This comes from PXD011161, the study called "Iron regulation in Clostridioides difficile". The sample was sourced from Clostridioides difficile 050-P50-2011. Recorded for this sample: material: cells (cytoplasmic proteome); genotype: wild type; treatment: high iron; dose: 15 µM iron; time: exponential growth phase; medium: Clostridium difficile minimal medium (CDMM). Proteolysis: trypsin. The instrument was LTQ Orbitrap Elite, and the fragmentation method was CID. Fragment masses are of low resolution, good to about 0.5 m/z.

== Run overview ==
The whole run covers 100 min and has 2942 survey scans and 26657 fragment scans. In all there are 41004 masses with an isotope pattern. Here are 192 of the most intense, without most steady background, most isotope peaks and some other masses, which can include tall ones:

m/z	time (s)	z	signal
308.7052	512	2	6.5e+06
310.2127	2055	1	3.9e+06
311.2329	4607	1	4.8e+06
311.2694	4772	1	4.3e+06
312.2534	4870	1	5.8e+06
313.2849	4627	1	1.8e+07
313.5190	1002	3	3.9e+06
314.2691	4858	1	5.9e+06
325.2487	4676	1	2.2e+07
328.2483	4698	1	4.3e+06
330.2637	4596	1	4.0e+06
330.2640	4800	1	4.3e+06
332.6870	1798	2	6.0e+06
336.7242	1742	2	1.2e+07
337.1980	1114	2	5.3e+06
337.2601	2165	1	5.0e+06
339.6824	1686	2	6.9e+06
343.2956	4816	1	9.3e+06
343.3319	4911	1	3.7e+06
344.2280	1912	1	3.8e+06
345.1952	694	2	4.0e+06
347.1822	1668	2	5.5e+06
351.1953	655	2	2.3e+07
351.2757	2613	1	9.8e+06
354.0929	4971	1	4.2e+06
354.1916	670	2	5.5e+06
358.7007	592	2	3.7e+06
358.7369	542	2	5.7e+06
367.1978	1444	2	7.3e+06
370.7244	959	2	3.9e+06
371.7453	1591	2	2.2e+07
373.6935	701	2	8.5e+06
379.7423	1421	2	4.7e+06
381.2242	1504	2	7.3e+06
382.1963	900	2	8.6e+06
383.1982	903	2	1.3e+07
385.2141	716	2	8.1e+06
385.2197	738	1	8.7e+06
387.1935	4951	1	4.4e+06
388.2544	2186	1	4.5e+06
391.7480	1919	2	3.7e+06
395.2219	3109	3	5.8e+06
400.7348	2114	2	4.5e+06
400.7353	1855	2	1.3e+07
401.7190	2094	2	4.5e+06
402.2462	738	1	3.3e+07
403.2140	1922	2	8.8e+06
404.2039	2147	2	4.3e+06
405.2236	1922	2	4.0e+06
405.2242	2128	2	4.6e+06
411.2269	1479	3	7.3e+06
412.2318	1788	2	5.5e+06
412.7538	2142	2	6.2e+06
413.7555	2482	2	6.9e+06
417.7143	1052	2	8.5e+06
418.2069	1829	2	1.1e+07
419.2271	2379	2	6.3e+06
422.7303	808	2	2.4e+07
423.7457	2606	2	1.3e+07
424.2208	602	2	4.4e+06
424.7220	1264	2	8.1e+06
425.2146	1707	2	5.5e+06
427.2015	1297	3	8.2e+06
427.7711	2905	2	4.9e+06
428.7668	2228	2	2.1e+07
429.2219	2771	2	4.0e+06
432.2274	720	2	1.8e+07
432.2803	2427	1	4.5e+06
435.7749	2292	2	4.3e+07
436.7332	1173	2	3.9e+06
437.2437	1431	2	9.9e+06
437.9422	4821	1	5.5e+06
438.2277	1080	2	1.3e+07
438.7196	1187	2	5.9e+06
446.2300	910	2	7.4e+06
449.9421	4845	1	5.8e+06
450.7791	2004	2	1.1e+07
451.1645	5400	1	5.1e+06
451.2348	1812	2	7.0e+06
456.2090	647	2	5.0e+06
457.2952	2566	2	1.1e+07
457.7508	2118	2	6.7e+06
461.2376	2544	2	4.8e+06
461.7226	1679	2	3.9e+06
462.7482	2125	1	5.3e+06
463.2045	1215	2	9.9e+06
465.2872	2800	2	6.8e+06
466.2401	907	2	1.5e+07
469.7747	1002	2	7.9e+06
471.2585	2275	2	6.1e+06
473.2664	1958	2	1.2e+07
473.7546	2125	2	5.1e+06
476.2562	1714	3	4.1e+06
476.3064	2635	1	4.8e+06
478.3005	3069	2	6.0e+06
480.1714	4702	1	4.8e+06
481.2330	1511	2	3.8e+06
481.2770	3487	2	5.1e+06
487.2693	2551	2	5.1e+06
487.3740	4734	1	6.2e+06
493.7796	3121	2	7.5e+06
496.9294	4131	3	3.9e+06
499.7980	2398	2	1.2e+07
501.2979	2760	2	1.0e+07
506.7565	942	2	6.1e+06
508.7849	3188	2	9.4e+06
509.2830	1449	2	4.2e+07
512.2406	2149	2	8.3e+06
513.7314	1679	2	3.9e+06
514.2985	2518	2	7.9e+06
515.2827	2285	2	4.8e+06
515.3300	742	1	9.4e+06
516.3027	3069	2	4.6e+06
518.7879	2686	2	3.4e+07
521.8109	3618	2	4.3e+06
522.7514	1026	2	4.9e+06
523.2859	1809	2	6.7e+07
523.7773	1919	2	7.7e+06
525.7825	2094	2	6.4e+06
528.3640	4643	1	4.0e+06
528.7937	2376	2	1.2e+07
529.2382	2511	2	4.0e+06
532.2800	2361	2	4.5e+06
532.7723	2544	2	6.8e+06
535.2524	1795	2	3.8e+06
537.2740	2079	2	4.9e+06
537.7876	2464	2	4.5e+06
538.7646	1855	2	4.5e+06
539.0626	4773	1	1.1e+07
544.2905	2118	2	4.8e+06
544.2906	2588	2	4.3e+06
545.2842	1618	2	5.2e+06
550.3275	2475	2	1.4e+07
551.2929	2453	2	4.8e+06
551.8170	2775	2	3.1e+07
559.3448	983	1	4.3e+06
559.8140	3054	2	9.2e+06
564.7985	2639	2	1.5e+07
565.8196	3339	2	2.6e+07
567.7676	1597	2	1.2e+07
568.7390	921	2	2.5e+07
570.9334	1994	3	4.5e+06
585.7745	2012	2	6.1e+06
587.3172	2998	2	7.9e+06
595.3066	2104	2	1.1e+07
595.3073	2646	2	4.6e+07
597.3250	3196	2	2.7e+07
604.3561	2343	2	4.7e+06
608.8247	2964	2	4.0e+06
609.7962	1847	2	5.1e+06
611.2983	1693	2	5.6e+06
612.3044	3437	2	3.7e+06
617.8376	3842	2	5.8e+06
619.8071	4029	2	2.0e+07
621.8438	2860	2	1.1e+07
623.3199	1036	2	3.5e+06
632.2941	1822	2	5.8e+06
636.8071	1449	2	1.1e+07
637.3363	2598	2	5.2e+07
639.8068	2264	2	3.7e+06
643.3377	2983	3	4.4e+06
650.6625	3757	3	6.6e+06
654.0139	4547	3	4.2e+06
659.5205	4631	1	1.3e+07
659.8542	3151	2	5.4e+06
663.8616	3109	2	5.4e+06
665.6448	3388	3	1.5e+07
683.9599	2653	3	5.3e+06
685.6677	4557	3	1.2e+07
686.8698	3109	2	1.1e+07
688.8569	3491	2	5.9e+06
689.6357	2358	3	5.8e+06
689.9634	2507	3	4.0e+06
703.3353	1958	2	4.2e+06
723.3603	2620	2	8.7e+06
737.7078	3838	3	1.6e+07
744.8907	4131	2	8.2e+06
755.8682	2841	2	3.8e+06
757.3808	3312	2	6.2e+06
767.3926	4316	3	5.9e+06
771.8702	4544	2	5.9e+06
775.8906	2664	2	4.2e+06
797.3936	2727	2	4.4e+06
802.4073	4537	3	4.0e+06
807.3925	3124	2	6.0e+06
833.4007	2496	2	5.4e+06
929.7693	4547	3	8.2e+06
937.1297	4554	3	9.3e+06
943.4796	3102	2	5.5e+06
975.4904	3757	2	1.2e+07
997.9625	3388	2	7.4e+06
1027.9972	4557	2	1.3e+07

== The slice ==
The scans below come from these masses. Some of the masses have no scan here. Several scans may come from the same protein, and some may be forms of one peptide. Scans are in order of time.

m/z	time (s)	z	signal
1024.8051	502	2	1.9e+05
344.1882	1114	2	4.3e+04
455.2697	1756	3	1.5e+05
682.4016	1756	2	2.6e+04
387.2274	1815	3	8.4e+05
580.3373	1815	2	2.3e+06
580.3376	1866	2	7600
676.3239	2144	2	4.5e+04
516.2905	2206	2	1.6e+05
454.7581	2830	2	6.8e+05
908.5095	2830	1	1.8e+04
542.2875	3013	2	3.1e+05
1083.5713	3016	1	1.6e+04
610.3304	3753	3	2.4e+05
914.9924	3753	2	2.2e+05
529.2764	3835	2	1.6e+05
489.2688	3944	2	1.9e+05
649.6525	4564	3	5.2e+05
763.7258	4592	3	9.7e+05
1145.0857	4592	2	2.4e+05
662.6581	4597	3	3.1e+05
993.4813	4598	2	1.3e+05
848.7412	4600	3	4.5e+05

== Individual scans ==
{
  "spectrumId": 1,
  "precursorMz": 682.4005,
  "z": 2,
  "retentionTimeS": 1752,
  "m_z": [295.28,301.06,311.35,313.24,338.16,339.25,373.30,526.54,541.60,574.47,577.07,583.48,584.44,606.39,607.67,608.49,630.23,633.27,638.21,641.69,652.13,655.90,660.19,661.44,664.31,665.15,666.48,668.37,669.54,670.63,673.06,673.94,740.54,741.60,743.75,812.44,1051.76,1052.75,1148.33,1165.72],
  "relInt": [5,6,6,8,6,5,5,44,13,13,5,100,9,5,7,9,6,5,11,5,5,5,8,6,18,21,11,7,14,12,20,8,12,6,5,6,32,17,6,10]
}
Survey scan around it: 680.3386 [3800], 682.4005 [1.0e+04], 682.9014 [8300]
Proposed peptide: VVNPTLAKPAPEK
Certainty: very strong, 99%
Protein: non-specific serine/threonine protein kinase (prkC_2, A0AB74R2A2)
Peak annotations:
mz,ion
295.28,b3-H2O
313.24,b3
373.30,y3
526.54,y10^2+
541.60,y5
574.47,y11-H2O^2+
583.48,y11^2+
606.39,b6-H2O
669.54,y6
740.54,y7
741.60,y7 isotope
1051.76,y10
1052.75,y10 isotope
1165.72,y11

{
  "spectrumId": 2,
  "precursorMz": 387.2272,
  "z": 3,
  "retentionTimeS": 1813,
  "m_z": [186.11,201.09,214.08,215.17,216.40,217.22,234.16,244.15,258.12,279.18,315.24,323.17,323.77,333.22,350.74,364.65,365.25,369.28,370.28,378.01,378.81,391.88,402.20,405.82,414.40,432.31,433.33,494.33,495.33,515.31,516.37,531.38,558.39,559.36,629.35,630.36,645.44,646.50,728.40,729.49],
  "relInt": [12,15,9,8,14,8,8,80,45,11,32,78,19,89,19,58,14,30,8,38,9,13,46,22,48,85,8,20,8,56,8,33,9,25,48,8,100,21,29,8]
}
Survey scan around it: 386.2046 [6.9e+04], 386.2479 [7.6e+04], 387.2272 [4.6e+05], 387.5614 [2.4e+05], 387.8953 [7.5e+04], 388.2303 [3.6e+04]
Proposed peptide: KGDTINVVVSK
Certainty: very strong, 99%
Protein: non-specific serine/threonine protein kinase (prkC_2, A0AB74R2A2)
Peak annotations:
mz,ion
186.11,b2
234.16,y2
258.12,b5^2+
315.24,b6^2+
323.17,y6^2+
333.22,y3
364.65,b7^2+
402.20,b4
414.40,b8^2+
432.31,y4
433.33,y4 isotope
515.31,b5
531.38,y5
629.35,b6
630.36,b6 isotope
645.44,y6
646.50,y6 isotope
728.40,b7
729.49,b7 isotope

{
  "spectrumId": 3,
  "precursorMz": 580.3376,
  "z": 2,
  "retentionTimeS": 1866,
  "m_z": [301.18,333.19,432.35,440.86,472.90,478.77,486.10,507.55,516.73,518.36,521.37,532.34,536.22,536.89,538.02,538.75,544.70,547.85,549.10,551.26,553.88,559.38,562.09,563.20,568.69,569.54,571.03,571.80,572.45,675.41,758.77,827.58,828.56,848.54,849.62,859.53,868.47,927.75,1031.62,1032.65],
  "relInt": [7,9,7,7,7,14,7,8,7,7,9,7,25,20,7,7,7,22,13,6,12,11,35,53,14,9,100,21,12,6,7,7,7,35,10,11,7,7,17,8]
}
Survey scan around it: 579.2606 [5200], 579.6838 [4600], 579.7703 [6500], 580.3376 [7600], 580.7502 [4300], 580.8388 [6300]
Proposed peptide: KGDTINVVVSK
Certainty: very strong, 99%
Protein: non-specific serine/threonine protein kinase (prkC_2, A0AB74R2A2)
Peak annotations:
mz,ion
301.18,b3
333.19,y3
432.35,y4
478.77,y9-H2O^2+
507.55,b10^2+ or y10-H2O^2+
571.03,parent-H2O^2+
827.58,b8
859.53,y8
1031.62,y10
1032.65,y10 isotope

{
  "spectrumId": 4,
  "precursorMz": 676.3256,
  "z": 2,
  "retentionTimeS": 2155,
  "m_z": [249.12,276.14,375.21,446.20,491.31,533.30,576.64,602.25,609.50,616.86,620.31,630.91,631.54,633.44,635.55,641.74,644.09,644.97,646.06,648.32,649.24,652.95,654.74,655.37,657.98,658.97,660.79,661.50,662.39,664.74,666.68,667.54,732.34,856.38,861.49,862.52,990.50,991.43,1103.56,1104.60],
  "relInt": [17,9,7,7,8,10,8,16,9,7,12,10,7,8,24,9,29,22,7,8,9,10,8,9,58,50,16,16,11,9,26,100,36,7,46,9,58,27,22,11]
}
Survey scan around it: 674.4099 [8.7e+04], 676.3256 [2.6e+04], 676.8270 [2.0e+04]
Proposed peptide: M[+15.9949]TLEEAQSAVEK
Certainty: very strong, 99%
Protein: non-specific serine/threonine protein kinase (prkC_2, A0AB74R2A2)
Peak annotations:
mz,ion
249.12,b2
276.14,y2
375.21,y3
446.20,y4
491.31,b4
533.30,y5
602.25,b5-H2O
620.31,b5
661.50,y6
667.54,parent-H2O^2+
732.34,y7
861.49,y8
862.52,y8 isotope
990.50,y9
991.43,y9 isotope
1103.56,y10
1104.60,y10 isotope

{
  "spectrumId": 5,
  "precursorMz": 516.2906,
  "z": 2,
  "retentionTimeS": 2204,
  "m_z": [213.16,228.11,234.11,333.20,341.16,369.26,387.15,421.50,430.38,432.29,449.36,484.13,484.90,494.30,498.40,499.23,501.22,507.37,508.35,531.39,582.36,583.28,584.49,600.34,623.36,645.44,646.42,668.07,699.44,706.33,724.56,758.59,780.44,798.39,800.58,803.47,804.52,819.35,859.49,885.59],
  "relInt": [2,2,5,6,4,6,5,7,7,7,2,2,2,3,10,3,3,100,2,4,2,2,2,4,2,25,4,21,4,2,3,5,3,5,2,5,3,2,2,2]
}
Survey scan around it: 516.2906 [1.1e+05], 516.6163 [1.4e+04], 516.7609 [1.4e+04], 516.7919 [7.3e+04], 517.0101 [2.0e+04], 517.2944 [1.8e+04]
Against scan 2, the neutral mass is about 128.09 Da lighter. Shared peaks include that scan's y2, y3, y4, y5 and y6. Shifted by that mass: scan 2's b5 to 387.15 (b4 here), b6 to 501.22 (b5 here), b7 to 600.34 (b6 here).
Proposed peptide: GDTINVVVSK
Certainty: very strong, 99%
Protein: non-specific serine/threonine protein kinase (prkC_2, A0AB74R2A2)
Peak annotations:
mz,ion
234.11,y2
333.20,y3
369.26,b4-H2O
387.15,b4
430.38,y8^2+
432.29,y4
484.13,b5-NH3
501.22,b5
507.37,parent-H2O^2+
531.39,y5
582.36,b6-H2O
600.34,b6
645.44,y6
646.42,y6 isotope
699.44,b7
758.59,y7
780.44,b8-H2O
798.39,b8
859.49,y8

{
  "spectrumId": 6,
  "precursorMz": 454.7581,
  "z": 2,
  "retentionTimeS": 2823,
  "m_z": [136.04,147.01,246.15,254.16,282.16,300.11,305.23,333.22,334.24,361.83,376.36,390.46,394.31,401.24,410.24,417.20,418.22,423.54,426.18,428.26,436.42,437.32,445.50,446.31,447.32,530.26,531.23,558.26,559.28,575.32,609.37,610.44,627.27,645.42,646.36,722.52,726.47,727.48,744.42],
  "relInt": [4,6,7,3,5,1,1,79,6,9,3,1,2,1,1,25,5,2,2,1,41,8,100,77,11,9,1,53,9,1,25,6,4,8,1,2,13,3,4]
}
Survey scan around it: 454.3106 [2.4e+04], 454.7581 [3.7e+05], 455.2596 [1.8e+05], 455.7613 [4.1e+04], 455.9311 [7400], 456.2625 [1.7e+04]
Proposed peptide: EGLYLSVK
Certainty: very strong, 99%
Protein: non-specific serine/threonine protein kinase (prkC_2, A0AB74R2A2)
Peak annotations:
mz,ion
136.04,Imm-Y
147.01,y1
246.15,y2
282.16,b3-H2O
300.11,b3
333.22,y3
361.83,y6^2+
445.50,parent-H2O^2+
446.31,y4
447.32,y4 isotope
558.26,b5-H2O
559.28,b5-H2O isotope
609.37,y5
610.44,y5 isotope
645.42,b6-H2O
646.36,b6-H2O isotope
744.42,b7-H2O

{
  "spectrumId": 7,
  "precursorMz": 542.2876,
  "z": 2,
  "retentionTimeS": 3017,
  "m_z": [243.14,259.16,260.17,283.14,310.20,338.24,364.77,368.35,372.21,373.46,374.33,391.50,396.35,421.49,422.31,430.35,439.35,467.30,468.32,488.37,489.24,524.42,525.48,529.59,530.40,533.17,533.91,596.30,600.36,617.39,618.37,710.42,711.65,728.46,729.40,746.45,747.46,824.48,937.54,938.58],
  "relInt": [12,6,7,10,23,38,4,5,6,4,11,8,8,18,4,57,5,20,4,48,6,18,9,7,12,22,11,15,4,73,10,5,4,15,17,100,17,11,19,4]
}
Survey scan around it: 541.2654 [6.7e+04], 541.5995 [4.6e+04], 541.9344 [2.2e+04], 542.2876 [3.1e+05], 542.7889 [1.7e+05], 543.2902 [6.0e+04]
Proposed peptide: [-17.0265]-QLIEENNLK
Certainty: very strong, 98%
Protein: non-specific serine/threonine protein kinase (prkC_2, A0AB74R2A2)
Peak annotations:
mz,ion
243.14,y2-NH3
260.17,y2
310.20,a3
338.24,b3
364.77,y6-H2O^2+
374.33,y3
421.49,y7-H2O^2+
430.35,y7^2+
439.35,a4
467.30,b4
468.32,b4 isotope
488.37,y4
489.24,y4 isotope
533.17,parent-H2O^2+
596.30,b5
600.36,y5-NH3
617.39,y5
618.37,y5 isotope
710.42,b6
728.46,y6-H2O
729.40,y6-NH3
746.45,y6
747.46,y6 isotope
824.48,b7
937.54,b8
938.58,b8 isotope

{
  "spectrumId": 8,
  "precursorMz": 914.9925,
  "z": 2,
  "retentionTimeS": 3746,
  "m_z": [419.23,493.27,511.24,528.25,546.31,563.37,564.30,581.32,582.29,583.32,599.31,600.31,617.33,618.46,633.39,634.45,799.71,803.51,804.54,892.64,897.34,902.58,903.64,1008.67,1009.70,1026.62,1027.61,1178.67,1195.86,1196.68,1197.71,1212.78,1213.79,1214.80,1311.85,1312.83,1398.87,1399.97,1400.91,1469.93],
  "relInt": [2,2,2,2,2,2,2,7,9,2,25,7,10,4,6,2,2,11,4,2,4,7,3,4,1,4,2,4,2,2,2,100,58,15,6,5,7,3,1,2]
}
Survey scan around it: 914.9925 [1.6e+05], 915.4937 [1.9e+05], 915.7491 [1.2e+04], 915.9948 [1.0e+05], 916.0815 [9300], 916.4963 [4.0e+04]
Proposed peptide: GSSQASVPNVVGLTLSNAK
Certainty: very strong, 99%
Protein: non-specific serine/threonine protein kinase (prkC_2, A0AB74R2A2)
Peak annotations:
mz,ion
419.23,y4
599.31,b7-H2O
617.33,b7
618.46,b7 isotope
633.39,y6
634.45,y6 isotope
803.51,y8
804.54,y8 isotope
902.58,y9
903.64,y9 isotope
1008.67,b11-H2O
1009.70,b11-H2O isotope
1026.62,b11
1027.61,b11 isotope
1178.67,b13-H2O
1196.68,b13
1197.71,b13 isotope
1212.78,y12
1213.79,y12 isotope
1311.85,y13
1312.83,y13 isotope
1398.87,y14
1399.97,y14 isotope

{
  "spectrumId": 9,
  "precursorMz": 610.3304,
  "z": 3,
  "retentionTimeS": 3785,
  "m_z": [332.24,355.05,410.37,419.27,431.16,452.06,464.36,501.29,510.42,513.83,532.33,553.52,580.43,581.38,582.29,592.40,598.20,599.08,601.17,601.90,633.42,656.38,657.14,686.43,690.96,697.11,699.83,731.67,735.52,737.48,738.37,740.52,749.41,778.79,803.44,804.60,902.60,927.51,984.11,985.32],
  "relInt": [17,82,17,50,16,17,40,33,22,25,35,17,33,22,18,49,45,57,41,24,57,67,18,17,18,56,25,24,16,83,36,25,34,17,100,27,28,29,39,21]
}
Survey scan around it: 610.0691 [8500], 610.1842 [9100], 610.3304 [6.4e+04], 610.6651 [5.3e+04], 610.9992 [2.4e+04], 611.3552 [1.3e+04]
The same neutral mass as scan 8, at another charge. The peaks in common include that scan's y4, y6, y8 and y9.
Proposed peptide: GSSQASVPNVVGLTLSNAK
Certainty: very strong, 98%
Protein: non-specific serine/threonine protein kinase (prkC_2, A0AB74R2A2)
Peak annotations:
mz,ion
332.24,y3
419.27,y4
431.16,b5
452.06,y9^2+
464.36,b10^2+
501.29,y10^2+
513.83,b11^2+
532.33,y5
599.08,b13^2+
633.42,y6
656.38,y13^2+
686.43,a8
690.96,y14-H2O^2+
697.11,b15-H2O^2+
699.83,y14^2+
735.52,y15^2+
740.52,b16-H2O^2+
749.41,b16^2+
803.44,y8
804.60,y8 isotope
902.60,y9
927.51,b10

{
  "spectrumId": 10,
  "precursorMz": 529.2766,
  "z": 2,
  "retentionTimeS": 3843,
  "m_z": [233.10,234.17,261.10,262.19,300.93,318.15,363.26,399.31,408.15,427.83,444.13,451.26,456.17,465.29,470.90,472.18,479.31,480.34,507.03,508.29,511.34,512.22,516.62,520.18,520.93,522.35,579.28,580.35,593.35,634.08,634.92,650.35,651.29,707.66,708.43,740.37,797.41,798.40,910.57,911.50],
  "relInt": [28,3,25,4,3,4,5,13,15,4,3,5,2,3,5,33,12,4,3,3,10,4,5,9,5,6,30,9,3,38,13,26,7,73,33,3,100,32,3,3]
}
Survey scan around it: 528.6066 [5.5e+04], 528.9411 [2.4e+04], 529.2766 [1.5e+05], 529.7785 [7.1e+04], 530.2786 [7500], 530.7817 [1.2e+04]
Proposed peptide: FLFAGGFGNK
Certainty: very strong, 99%
Protein: non-specific serine/threonine protein kinase (prkC_2, A0AB74R2A2)
Peak annotations:
mz,ion
233.10,a2
261.10,y2 or b2
318.15,y3
399.31,y8^2+
408.15,b3
451.26,a4
465.29,y4
479.31,b4
480.34,b4 isotope
508.29,a5
520.18,parent-H2O^2+
522.35,y5
579.28,y6
580.35,y6 isotope
593.35,b6
650.35,y7
651.29,y7 isotope
740.37,b7
797.41,y8
798.40,y8 isotope
910.57,y9
911.50,b9

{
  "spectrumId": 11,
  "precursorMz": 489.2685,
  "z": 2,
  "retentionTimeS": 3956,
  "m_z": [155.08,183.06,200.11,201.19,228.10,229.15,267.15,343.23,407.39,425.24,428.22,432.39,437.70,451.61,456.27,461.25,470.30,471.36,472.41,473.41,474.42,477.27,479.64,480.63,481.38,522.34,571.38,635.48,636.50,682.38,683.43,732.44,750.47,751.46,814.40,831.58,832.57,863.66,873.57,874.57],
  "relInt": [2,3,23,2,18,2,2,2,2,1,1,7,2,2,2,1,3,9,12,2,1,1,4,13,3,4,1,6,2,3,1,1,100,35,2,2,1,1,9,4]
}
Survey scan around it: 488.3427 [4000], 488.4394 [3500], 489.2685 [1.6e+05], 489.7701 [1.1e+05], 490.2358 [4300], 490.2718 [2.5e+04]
Proposed peptide: NIDLDFIK
Certainty: very strong, 99%
Protein: non-specific serine/threonine protein kinase (prkC_2, A0AB74R2A2)
Peak annotations:
mz,ion
200.11,a2
228.10,b2
343.23,b3
432.39,y7^2+
456.27,b4
480.63,parent-H2O^2+
522.34,y4
571.38,b5
635.48,y5
636.50,y5 isotope
750.47,y6
751.46,y6 isotope
831.58,b7
832.57,b7 isotope

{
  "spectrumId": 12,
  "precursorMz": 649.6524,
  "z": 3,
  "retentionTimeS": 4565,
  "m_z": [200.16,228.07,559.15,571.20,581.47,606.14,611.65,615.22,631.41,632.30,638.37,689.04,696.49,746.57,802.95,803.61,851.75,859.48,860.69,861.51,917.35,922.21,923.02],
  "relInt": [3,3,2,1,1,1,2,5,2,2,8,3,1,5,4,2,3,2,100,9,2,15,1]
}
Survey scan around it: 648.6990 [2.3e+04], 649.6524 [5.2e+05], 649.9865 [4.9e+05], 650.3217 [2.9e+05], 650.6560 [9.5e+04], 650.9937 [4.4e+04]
Proposed peptide: NIDLDFIKEYDDFATK
Certainty: very strong, 99%
Protein: non-specific serine/threonine protein kinase (prkC_2, A0AB74R2A2)
Peak annotations:
mz,ion
200.16,a2
228.07,b2
559.15,y9^2+
615.22,y10^2+
689.04,y11^2+
746.57,y12^2+
802.95,y13^2+
859.48,y7
860.69,y14^2+
917.35,y15^2+

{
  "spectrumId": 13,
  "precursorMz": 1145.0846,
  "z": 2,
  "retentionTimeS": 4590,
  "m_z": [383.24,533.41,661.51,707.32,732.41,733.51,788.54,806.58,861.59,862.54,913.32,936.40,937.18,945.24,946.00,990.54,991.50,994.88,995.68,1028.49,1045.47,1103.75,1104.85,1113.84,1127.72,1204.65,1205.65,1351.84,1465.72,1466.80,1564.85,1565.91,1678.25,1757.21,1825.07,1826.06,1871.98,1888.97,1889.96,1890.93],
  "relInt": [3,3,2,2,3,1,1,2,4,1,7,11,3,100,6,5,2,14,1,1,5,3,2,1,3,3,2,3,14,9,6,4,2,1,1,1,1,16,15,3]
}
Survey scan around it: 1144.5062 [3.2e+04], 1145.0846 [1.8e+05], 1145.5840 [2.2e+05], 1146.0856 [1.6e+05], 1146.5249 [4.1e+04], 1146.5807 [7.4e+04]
Relative to scan 4, the neutral mass is about 937.52 Da heavier. The peaks in common include that scan's y5, y6, y7, y8, y9 and y10.
Proposed peptide: SLTVPNLVNM[+15.9949]TLEEAQSAVEK
Certainty: very strong, 99%
Protein: non-specific serine/threonine protein kinase (prkC_2, A0AB74R2A2)
Peak annotations:
mz,ion
383.24,b4-H2O
533.41,y5
661.51,y6
732.41,y7
733.51,y7 isotope
806.58,b8-H2O
861.59,y8
862.54,y8 isotope
945.24,y17^2+
990.54,y9
991.50,y9 isotope
994.88,y18^2+
1103.75,y10
1104.85,y10 isotope
1204.65,y11
1205.65,y11 isotope
1351.84,y12
1465.72,y13
1466.80,y13 isotope
1564.85,y14
1565.91,y14 isotope
1871.98,y17-NH3
1888.97,y17
1889.96,y17 isotope

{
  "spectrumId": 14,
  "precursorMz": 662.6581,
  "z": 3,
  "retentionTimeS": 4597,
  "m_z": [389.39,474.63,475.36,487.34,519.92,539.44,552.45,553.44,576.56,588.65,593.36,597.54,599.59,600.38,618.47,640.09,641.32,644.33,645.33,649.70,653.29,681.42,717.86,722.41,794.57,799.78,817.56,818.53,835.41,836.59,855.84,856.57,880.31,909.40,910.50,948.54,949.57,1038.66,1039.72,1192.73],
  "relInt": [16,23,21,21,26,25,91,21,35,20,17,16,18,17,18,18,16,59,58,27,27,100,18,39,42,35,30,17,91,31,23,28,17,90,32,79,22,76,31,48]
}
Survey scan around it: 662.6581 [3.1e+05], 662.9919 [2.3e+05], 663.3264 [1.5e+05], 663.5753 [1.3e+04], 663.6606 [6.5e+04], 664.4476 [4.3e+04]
Proposed peptide: YQTAEELIEDIEYIEK
Certainty: very strong, 99%
Protein: non-specific serine/threonine protein kinase (prkC_2, A0AB74R2A2)
Peak annotations:
mz,ion
389.39,y3
519.92,y8^2+
539.44,b9^2+
552.45,y4
553.44,y4 isotope
576.56,y9^2+
593.36,b5
644.33,b11-H2O^2+
653.29,b11^2+
681.42,y5
717.86,b12^2+
722.41,b6
794.57,y6
799.78,b13^2+
835.41,b7
836.59,b7 isotope
855.84,b14^2+
909.40,y7
910.50,y7 isotope
948.54,b8
949.57,b8 isotope
1038.66,y8
1039.72,y8 isotope
1192.73,b10

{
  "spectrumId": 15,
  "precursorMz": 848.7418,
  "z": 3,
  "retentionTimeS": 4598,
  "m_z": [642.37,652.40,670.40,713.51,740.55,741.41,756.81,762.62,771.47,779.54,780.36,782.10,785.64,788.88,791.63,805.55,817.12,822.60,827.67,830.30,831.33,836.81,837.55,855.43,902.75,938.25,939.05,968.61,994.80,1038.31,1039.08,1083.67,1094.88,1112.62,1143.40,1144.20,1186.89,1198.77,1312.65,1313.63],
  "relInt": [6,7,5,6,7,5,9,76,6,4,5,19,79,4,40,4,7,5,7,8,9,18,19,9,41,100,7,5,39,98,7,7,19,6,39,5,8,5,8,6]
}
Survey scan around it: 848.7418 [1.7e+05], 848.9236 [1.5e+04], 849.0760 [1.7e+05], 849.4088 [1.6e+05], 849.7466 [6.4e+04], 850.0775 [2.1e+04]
Proposed peptide: GDSPISIALQHINDDIDFTSEEK
Certainty: very strong, 99%
Protein: non-specific serine/threonine protein kinase (prkC_2, A0AB74R2A2)
Peak annotations:
mz,ion
652.40,b7-H2O
670.40,b7
740.55,y6
762.62,y20^3+
782.10,y13^2+
791.63,y21^3+
855.43,y7
902.75,y15^2+
938.25,y16^2+
968.61,y8
994.80,y17^2+
1038.31,y18^2+
1083.67,y9
1094.88,y19^2+
1143.40,y20^2+
1186.89,y21^2+
1198.77,y10
1312.65,y11
1313.63,y11 isotope

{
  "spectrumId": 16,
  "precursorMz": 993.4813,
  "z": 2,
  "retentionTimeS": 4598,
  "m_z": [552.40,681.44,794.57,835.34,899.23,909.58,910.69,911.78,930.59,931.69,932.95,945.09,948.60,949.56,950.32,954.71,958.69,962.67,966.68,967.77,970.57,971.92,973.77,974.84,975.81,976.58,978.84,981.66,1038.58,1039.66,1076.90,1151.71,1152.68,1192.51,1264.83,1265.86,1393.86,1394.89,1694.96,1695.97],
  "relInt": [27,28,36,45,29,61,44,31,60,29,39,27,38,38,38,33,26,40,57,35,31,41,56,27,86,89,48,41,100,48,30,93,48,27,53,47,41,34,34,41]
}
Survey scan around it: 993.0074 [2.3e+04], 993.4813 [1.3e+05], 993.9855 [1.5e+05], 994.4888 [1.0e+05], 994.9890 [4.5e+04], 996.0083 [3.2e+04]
The same neutral mass as scan 14, at another charge and at about the same time. The peaks in common include that scan's b8, b10, y4, y5, y6, y7 and y8.
Proposed peptide: YQTAEELIEDIEYIEK
Certainty: very strong, 99%
Protein: non-specific serine/threonine protein kinase (prkC_2, A0AB74R2A2)
Peak annotations:
mz,ion
552.40,y4
681.44,y5
794.57,y6
909.58,y7
910.69,y7 isotope
930.59,b8-H2O
931.69,b8-H2O isotope
948.60,b8
1038.58,y8
1039.66,y8 isotope
1151.71,y9
1152.68,y9 isotope
1192.51,b10
1264.83,y10
1265.86,y10 isotope
1393.86,y11
1394.89,y11 isotope
1694.96,y14
1695.97,y14 isotope

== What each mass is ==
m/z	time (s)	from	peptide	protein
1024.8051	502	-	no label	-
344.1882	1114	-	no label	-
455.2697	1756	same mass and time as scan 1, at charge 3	VVNPTLAKPAPEK	non-specific serine/threonine protein kinase (A0AB74R2A2)
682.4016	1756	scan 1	VVNPTLAKPAPEK	non-specific serine/threonine protein kinase (A0AB74R2A2)
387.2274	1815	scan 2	KGDTINVVVSK	non-specific serine/threonine protein kinase (A0AB74R2A2)
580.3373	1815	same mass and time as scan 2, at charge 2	KGDTINVVVSK	non-specific serine/threonine protein kinase (A0AB74R2A2)
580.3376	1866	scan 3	KGDTINVVVSK	non-specific serine/threonine protein kinase (A0AB74R2A2)
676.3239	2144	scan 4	M[+15.9949]TLEEAQSAVEK	non-specific serine/threonine protein kinase (A0AB74R2A2)
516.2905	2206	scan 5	GDTINVVVSK	non-specific serine/threonine protein kinase (A0AB74R2A2)
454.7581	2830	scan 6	EGLYLSVK	non-specific serine/threonine protein kinase (A0AB74R2A2)
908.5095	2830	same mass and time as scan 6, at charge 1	EGLYLSVK	non-specific serine/threonine protein kinase (A0AB74R2A2)
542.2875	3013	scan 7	[-17.0265]-QLIEENNLK	non-specific serine/threonine protein kinase (A0AB74R2A2)
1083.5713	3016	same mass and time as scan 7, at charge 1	[-17.0265]-QLIEENNLK	non-specific serine/threonine protein kinase (A0AB74R2A2)
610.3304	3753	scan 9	GSSQASVPNVVGLTLSNAK	non-specific serine/threonine protein kinase (A0AB74R2A2)
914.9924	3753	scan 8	GSSQASVPNVVGLTLSNAK	non-specific serine/threonine protein kinase (A0AB74R2A2)
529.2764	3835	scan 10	FLFAGGFGNK	non-specific serine/threonine protein kinase (A0AB74R2A2)
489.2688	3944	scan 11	NIDLDFIK	non-specific serine/threonine protein kinase (A0AB74R2A2)
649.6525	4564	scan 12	NIDLDFIKEYDDFATK	non-specific serine/threonine protein kinase (A0AB74R2A2)
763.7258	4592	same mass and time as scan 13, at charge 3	SLTVPNLVNM[+15.9949]TLEEAQSAVEK	non-specific serine/threonine protein kinase (A0AB74R2A2)
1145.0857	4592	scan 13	SLTVPNLVNM[+15.9949]TLEEAQSAVEK	non-specific serine/threonine protein kinase (A0AB74R2A2)
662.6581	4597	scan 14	YQTAEELIEDIEYIEK	non-specific serine/threonine protein kinase (A0AB74R2A2)
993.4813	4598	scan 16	YQTAEELIEDIEYIEK	non-specific serine/threonine protein kinase (A0AB74R2A2)
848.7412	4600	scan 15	GDSPISIALQHINDDIDFTSEEK	non-specific serine/threonine protein kinase (A0AB74R2A2)

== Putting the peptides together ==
- Scans 1, 2, 3, 4, 5, 6, 7, 8, 9, 10, 11, 12, 13, 14, 15 and 16: 13 peptides of non-specific serine/threonine protein kinase (prkC_2, A0AB74R2A2). These scans cover residues 212-234, 257-288, 298-310, 398-436 and 463-501 of its 671 residues.